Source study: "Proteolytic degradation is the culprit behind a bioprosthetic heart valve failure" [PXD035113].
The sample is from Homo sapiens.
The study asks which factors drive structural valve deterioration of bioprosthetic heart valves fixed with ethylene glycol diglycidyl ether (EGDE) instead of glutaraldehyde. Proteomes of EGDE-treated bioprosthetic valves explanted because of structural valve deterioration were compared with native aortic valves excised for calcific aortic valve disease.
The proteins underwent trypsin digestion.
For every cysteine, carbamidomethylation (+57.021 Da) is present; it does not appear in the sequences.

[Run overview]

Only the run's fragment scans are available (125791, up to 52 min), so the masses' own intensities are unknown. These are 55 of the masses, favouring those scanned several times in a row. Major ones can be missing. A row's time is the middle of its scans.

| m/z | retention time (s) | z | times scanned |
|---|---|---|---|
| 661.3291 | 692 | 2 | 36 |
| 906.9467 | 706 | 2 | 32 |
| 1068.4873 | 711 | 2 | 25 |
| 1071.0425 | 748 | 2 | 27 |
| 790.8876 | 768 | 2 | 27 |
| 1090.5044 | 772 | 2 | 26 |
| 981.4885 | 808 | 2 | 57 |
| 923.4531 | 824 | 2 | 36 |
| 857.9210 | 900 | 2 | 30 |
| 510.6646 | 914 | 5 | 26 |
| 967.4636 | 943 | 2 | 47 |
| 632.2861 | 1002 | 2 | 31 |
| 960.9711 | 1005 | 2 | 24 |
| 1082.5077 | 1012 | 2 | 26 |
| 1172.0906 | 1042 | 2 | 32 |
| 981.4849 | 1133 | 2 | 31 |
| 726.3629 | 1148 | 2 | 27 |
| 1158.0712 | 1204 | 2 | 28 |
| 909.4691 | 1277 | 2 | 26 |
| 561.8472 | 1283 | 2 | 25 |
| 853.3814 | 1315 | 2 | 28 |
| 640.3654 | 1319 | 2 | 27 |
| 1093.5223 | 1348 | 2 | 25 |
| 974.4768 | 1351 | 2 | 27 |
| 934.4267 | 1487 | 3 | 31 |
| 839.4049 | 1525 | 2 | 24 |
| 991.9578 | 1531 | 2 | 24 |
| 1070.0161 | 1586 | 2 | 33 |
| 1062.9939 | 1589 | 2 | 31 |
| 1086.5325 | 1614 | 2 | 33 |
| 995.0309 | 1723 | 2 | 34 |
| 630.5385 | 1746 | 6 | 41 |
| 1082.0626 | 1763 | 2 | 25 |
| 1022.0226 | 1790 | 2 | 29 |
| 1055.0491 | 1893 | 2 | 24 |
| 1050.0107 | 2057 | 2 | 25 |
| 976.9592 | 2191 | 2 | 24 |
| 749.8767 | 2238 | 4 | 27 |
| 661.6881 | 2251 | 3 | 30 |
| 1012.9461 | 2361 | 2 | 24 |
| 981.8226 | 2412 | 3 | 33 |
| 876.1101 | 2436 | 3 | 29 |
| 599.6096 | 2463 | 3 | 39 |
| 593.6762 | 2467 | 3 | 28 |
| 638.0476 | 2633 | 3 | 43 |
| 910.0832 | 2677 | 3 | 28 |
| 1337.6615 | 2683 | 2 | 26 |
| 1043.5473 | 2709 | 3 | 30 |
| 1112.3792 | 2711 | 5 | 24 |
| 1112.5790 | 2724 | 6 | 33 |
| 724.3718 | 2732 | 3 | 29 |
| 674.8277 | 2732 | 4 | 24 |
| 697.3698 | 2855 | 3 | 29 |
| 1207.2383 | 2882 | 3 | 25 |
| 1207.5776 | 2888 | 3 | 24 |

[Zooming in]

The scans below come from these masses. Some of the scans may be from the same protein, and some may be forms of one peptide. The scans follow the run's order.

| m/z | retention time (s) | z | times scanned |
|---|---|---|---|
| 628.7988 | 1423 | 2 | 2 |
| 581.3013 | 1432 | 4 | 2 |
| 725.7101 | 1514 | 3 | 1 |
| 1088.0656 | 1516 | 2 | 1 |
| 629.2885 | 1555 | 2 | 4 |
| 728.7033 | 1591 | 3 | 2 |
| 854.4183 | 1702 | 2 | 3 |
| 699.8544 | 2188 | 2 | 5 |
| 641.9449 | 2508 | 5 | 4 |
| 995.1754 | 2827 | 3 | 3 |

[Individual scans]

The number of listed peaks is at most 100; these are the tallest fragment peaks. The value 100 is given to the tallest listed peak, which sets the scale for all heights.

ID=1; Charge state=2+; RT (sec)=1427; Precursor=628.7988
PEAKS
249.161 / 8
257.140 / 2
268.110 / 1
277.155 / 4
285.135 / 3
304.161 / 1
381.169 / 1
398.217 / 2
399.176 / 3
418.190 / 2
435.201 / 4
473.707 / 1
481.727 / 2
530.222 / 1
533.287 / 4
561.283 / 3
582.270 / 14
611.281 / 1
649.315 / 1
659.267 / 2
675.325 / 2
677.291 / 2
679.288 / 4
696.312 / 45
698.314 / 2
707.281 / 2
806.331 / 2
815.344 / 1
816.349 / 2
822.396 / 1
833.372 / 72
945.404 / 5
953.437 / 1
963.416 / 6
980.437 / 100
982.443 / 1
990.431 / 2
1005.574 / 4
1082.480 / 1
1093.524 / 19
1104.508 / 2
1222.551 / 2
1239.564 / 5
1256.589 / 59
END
Peaks accounted for: 304.161 (y2); 435.201 (y3); 582.270 (y4); 696.312 (y5); 833.372 (y6); 980.437 (y7); 1093.524 (y8); 277.155 (b2); 561.283 (b4); 675.325 (b5); 822.396 (b6); 953.437 (b7); 1082.480 (b8); 679.288 (y5-17); 816.349 (y6-17); 963.416 (y7-17); 249.161 (a2); 533.287 (a4); 1256.589 (p); 257.140 (internal FH-28); 285.135 (internal FH); 398.217 (internal IFH); 399.176 (internal FHN); 530.222 (internal HNFM)
Assignment: YIFHNFMER, 99%
Source protein: Inter-alpha-trypsin inhibitor heavy chain H4 (ITIH4, Q14624)

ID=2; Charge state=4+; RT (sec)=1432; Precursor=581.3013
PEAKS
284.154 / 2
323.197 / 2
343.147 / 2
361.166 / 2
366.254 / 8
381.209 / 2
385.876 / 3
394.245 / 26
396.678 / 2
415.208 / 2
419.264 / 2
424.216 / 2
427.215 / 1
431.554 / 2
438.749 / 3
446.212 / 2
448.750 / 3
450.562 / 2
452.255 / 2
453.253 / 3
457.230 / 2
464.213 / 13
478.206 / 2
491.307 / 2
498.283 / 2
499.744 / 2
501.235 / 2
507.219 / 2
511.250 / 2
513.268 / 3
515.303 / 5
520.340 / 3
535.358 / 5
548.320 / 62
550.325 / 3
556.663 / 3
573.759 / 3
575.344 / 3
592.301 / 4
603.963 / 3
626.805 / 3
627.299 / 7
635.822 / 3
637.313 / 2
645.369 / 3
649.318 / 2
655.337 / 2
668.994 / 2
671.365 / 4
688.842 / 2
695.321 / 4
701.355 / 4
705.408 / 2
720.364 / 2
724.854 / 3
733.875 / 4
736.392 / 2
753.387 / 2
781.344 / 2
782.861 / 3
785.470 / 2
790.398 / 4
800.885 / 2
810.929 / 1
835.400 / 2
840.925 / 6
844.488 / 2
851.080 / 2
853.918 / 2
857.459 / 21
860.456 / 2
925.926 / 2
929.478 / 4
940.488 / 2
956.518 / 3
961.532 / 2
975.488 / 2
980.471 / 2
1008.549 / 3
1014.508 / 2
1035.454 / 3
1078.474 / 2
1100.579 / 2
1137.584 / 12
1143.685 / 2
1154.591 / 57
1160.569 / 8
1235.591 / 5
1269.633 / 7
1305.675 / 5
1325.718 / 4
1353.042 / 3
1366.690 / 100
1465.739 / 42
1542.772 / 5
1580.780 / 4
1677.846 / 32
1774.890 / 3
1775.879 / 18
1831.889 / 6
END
Peaks accounted for: nothing assigned
Assignment: no peptide assigned

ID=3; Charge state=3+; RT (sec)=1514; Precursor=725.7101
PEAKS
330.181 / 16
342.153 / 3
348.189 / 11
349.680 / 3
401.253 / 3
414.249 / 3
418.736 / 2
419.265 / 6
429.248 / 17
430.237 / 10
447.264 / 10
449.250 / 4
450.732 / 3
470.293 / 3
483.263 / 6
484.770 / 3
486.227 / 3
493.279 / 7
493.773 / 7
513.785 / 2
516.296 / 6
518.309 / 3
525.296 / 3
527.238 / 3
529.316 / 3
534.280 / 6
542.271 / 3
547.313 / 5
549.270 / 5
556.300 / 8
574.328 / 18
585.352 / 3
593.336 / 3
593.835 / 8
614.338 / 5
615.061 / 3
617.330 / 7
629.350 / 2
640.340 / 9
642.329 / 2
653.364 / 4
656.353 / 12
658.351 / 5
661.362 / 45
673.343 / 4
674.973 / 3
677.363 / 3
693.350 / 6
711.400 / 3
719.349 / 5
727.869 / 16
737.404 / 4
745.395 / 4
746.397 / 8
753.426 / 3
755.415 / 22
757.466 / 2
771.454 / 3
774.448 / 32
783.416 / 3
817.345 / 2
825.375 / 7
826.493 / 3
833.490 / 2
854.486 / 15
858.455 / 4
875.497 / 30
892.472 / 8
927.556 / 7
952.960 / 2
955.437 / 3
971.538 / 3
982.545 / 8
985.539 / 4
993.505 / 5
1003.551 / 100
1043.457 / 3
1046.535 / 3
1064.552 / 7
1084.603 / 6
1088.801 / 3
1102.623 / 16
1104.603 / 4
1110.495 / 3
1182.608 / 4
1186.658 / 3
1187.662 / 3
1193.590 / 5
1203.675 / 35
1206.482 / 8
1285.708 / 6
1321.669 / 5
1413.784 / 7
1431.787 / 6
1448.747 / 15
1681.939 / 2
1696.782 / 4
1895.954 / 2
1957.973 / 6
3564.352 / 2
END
Peaks accounted for: 617.330 (y5); 745.395 (y6); 892.472 (y7); 993.505 (y8); 1064.552 (y9); 1193.590 (y10); 1321.669 (y11); 755.415 (b7); 854.486 (b8); 982.545 (b9); 556.300 (b10^2); 1182.608 (b11); 642.329 (b12^2); 1046.535 (y9-18); 737.404 (b7-18); 418.736 (b8-18^2); 483.263 (b9-17^2); 826.493 (a8)
Assignment: VVNRANTVQEATFQMELPK, 90%
Source protein: Inter-alpha-trypsin inhibitor heavy chain H4 (ITIH4, Q14624)
Further peaks fit a co-eluting peptide: FVTVQTISGTGALR/2 at m/z 725.41, with 447.264 (b4); 574.328 (y6); 661.362 (y7); 774.448 (y8); 875.497 (y9); 1003.551 (y10); 1102.623 (y11); 1203.675 (y12)

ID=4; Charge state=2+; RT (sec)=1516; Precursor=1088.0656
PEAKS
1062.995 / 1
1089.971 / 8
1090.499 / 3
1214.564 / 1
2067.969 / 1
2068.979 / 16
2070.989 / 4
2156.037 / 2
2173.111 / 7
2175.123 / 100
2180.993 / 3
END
Peaks accounted for: 2175.123 (p)
Assignment: VVNRANTVQEATFQMELPK, 60%; alternatively another sequence or form, 40%
Source protein: Inter-alpha-trypsin inhibitor heavy chain H4 (ITIH4, Q14624), if the peptide is right

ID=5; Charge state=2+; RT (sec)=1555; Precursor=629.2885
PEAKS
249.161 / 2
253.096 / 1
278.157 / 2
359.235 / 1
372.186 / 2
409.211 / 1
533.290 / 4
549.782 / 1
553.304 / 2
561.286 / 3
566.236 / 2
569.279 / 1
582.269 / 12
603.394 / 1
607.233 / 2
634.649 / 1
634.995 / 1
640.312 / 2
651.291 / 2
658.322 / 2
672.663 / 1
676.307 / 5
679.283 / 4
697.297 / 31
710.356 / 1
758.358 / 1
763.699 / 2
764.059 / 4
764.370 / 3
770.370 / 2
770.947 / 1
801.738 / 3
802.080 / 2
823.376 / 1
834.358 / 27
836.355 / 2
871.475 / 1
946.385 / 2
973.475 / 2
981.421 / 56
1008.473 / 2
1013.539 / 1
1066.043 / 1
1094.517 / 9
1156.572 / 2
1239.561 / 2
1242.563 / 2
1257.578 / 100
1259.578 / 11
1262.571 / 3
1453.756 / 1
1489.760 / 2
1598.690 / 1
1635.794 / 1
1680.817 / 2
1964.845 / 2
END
Compared with scan 1, the neutral mass is about 0.98 Da heavier. Recurring here: that scan's b4 and y4. Shifted by that mass: scan 1's b5 to 676.307, b6 to 823.376, y5 to 697.297, y6 to 834.358, y7 to 981.421.
Peaks accounted for: 582.269 (y4); 697.297 (y5); 834.358 (y6); 981.421 (y7); 1094.517 (y8); 561.286 (b4); 676.307 (b5); 823.376 (b6); 679.283 (y5-18); 249.161 (a2); 533.290 (a4); 1257.578 (p)
Assignment: YIFHN(deam)FMER, 99%
Source protein: Inter-alpha-trypsin inhibitor heavy chain H4 (ITIH4, Q14624)

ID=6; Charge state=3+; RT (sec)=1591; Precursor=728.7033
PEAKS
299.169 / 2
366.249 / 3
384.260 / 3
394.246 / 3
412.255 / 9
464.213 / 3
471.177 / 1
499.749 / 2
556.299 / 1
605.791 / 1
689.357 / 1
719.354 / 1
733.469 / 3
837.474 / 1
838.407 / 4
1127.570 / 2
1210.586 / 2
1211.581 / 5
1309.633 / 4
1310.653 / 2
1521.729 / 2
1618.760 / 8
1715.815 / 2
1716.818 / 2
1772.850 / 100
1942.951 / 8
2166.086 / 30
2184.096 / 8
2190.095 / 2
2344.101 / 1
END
Peaks accounted for: 556.299 (y4); 719.354 (y5); 499.749 (y8^2); 1210.586 (y10); 605.791 (y10^2); 1309.633 (y11); 1521.729 (y13); 1618.760 (y14); 838.407 (y15^2); 1772.850 (y16); 1942.951 (y18); 299.169 (b3); 412.255 (b4); 394.246 (b4-18); 689.357 (b14-17^2); 384.260 (a4); 2184.096 (p); 464.213 (internal PGPPD)
Assignment: QLGLPGPPDVPDHAAYHPFR, 99%
Source protein: Inter-alpha-trypsin inhibitor heavy chain H4 (ITIH4, Q14624)

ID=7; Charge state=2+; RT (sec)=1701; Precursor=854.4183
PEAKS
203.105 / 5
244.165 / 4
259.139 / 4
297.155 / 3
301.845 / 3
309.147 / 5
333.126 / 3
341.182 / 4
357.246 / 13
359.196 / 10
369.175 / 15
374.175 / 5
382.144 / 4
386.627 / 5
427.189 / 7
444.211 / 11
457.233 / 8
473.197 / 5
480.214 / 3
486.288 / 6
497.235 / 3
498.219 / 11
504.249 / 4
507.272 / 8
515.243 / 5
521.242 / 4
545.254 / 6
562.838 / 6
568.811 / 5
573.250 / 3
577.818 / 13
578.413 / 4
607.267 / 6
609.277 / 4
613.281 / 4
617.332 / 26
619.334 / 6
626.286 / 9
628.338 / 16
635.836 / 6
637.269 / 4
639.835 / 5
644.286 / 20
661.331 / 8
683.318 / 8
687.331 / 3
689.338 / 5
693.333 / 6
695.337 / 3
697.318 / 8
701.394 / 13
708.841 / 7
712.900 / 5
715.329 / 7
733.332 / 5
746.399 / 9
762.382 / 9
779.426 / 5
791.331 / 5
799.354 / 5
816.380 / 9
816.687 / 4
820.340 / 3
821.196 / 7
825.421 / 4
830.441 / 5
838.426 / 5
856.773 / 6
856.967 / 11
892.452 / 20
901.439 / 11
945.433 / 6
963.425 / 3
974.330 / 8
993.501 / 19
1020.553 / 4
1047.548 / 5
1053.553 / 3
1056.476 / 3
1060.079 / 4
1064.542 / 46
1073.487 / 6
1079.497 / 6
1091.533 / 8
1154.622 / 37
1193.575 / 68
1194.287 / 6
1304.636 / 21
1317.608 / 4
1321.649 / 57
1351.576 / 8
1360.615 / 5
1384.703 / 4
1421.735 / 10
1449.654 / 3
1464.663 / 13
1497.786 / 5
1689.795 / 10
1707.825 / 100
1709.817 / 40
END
Against scan 3, this peptide measures about 467.29 Da lighter. The peaks in common include scan 3's y5, y7, y8, y9, y10 and y11. Shifted by that mass: scan 3's b11 to 715.329 (b7 here).
Peaks accounted for: 244.165 (y2); 357.246 (y3); 486.288 (y4); 617.332 (y5); 892.452 (y7); 993.501 (y8); 1064.542 (y9); 1193.575 (y10); 1321.649 (y11); 661.331 (y11^2); 515.243 (b5); 644.286 (b6); 715.329 (b7); 816.380 (b8); 963.425 (b9); 1351.576 (b12); 1464.663 (b13); 1304.636 (y11-17); 369.175 (b4-18); 497.235 (b5-18); 498.219 (b5-17); 626.286 (b6-18); 697.318 (b7-18); 799.354 (b8-17); 945.433 (b9-18); 1073.487 (b10-18); 687.331 (a7); 1707.825 (p); 374.175 (internal MEL)
Assignment: AN(deam)TVQEATFQMELPK, 98%
Source protein: Inter-alpha-trypsin inhibitor heavy chain H4 (ITIH4, Q14624)

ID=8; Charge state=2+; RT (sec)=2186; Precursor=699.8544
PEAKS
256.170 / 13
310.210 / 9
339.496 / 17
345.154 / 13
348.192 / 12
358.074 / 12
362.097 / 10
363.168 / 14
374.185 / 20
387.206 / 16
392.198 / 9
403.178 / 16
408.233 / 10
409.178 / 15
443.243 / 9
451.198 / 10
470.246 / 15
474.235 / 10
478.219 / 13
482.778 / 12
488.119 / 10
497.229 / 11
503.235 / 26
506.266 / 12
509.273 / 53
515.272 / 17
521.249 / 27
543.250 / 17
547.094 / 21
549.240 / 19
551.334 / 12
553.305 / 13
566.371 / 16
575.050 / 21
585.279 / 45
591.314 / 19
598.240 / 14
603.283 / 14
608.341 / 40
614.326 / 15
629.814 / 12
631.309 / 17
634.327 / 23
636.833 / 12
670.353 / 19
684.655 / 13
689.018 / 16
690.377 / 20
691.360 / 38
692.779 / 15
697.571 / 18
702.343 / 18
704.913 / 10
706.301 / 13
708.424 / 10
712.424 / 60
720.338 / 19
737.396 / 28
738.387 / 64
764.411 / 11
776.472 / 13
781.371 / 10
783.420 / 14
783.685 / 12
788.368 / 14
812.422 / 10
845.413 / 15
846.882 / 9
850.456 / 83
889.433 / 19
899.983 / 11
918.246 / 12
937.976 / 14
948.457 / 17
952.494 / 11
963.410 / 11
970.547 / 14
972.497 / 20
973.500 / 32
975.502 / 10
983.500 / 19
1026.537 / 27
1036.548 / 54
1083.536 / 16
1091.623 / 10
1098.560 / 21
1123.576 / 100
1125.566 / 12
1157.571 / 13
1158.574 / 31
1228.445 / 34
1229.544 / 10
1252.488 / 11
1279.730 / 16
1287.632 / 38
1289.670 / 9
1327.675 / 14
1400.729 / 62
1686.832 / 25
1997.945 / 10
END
Peaks accounted for: 509.273 (y4); 608.341 (y5); 737.396 (y6); 850.456 (y7); 1036.548 (y8); 1123.576 (y9); 1327.675 (y11); 363.168 (b4); 549.240 (b5); 591.314 (y5-17); 345.154 (b4-18); 521.249 (a5); 348.192 (internal VTF); 387.206 (internal SWI)
Assignment: AGFSWIEVTFKN, 99%
Source protein: Inter-alpha-trypsin inhibitor heavy chain H4 (ITIH4, Q14624)

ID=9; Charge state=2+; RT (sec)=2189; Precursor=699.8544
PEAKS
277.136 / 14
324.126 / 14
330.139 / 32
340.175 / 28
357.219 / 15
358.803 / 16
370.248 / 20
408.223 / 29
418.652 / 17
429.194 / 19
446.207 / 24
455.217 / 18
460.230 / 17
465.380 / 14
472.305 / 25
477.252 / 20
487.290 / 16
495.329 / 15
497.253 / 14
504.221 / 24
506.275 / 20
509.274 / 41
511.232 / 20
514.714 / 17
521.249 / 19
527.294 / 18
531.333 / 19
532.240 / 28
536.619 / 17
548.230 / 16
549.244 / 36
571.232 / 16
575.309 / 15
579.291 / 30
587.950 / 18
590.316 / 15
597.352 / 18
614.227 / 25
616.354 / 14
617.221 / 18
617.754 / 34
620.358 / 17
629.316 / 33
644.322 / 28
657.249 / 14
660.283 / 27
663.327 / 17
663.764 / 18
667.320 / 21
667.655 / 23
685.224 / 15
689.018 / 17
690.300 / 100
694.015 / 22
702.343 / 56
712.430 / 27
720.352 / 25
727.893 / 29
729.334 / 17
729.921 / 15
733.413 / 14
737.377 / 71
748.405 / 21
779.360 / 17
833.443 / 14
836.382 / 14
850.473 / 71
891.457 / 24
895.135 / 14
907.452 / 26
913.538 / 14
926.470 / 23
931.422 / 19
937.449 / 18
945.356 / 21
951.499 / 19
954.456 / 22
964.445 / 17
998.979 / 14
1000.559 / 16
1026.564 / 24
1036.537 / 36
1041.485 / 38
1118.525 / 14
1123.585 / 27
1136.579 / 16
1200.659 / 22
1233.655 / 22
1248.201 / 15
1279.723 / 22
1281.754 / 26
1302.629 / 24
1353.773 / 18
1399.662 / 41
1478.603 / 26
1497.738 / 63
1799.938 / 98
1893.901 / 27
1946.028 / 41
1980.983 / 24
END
The same precursor as scan 8 and at about the same time. Recurring here: scan 8's b5, y4, y7, y8 and y9.
Peaks accounted for: 408.223 (y3); 509.274 (y4); 737.377 (y6); 850.473 (y7); 1036.537 (y8); 1123.585 (y9); 549.244 (b5); 720.352 (y6-17); 833.443 (y7-17); 644.322 (b6-18); 521.249 (a5)
Assignment: AGFSWIEVTFKN, 99%
Source protein: Inter-alpha-trypsin inhibitor heavy chain H4 (ITIH4, Q14624)

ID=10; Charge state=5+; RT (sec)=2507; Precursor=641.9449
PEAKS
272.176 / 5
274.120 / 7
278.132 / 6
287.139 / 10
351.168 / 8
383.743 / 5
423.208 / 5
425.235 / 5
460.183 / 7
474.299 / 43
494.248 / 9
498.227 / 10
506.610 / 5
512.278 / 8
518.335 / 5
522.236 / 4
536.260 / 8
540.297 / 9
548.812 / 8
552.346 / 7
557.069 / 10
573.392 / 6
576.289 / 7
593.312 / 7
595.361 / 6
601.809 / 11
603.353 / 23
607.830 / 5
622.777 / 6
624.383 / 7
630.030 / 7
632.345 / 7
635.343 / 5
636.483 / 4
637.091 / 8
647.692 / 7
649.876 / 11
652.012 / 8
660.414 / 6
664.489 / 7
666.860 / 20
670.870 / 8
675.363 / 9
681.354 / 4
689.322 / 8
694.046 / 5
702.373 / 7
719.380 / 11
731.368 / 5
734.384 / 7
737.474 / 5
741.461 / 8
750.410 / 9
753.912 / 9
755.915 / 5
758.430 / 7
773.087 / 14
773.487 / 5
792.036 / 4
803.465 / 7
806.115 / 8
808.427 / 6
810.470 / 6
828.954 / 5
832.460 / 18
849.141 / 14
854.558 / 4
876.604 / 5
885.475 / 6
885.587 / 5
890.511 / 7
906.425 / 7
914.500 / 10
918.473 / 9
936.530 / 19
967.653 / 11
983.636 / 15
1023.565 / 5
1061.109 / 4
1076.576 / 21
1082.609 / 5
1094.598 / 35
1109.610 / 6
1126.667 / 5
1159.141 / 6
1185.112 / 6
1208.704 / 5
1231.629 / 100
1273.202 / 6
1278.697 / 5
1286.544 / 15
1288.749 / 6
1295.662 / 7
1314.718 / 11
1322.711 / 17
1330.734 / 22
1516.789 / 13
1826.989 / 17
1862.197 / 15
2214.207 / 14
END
Peaks accounted for: 474.299 (y4); 936.530 (y8); 1023.565 (y9); 512.278 (y9^2); 1094.598 (y10); 1330.734 (y12); 1516.789 (y13); 808.427 (y14^2); 1076.576 (y10-18)
Assignment: AGFSWIEVTFKNPLVWVHASPEHVVVTR, 90%
Source protein: Inter-alpha-trypsin inhibitor heavy chain H4 (ITIH4, Q14624)

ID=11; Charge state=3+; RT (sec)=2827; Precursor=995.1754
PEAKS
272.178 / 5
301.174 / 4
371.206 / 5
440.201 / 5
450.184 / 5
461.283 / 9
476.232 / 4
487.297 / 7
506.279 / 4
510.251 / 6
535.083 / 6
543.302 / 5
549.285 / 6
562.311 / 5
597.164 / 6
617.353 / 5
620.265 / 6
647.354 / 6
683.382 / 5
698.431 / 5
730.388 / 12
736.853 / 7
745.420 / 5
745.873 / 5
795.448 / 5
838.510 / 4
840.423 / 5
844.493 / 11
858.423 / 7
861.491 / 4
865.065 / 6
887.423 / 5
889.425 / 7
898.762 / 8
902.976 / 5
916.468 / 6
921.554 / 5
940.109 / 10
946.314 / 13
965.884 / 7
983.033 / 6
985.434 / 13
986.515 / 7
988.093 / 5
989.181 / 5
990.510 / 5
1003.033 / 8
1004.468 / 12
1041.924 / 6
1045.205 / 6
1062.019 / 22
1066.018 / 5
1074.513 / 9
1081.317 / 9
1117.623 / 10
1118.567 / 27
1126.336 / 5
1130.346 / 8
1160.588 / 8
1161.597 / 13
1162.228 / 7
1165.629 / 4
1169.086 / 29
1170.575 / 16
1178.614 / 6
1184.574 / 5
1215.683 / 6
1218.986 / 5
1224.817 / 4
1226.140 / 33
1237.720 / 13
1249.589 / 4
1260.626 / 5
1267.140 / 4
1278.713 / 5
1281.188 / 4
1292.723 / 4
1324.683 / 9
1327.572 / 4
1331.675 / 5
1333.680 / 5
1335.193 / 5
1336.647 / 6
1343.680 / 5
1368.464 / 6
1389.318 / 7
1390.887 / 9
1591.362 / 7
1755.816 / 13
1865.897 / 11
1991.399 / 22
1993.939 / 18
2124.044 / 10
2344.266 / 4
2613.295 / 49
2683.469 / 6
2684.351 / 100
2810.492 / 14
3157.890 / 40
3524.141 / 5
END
Peaks accounted for: 487.297 (y4); 730.388 (y6); 1074.513 (y10); 1260.626 (y12); 1062.019 (y19^2); 1118.567 (y20^2); 1169.086 (y21^2); 2613.295 (y23); 2684.351 (y24); 371.206 (b3); 647.354 (b5); 861.491 (b7); 1117.623 (b9); 1343.680 (y13-18); 736.853 (y14-17^2); 1160.588 (y21-17^2); 1333.680 (y24-18^2); 272.178 (a2); 989.181 (p-18^3)
Assignment: LWAYLTIQQLLEQTVSASDADQQALR with a sodium ion in place of a proton (+21.982 Da) (unlocalised), 40%; alternatively another sequence or form, 60%
Source protein: Inter-alpha-trypsin inhibitor heavy chain H4 (ITIH4, Q14624), if the peptide is right

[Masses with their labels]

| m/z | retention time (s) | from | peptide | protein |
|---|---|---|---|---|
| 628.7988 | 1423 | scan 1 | YIFHNFMER | ITIH4 |
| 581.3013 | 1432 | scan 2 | not assigned | - |
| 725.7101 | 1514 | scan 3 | VVNRANTVQEATFQMELPK | ITIH4 |
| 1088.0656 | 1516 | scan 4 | VVNRANTVQEATFQMELPK (uncertain) | ITIH4, if the peptide is right |
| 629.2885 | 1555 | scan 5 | YIFHN(deam)FMER | ITIH4 |
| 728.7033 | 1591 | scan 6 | QLGLPGPPDVPDHAAYHPFR | ITIH4 |
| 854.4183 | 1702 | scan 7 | AN(deam)TVQEATFQMELPK | ITIH4 |
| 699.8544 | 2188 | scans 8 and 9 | AGFSWIEVTFKN | ITIH4 |
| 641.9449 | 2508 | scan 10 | AGFSWIEVTFKNPLVWVHASPEHVVVTR | ITIH4 |
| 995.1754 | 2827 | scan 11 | LWAYLTIQQLLEQTVSASDADQQALR with a sodium ion in place of a proton (+21.982 Da); the site is not settled (only a guess) | ITIH4, if the peptide is right |

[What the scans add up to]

- Scans 1, 3, 5, 6, 7, 8, 9 and 10: 6 peptides of Inter-alpha-trypsin inhibitor heavy chain H4 (ITIH4, Q14624). These scans cover residues 57-75, 538-546, 669-688 and 778-805 of its 930 residues. Scans 4 and 11 may belong here too.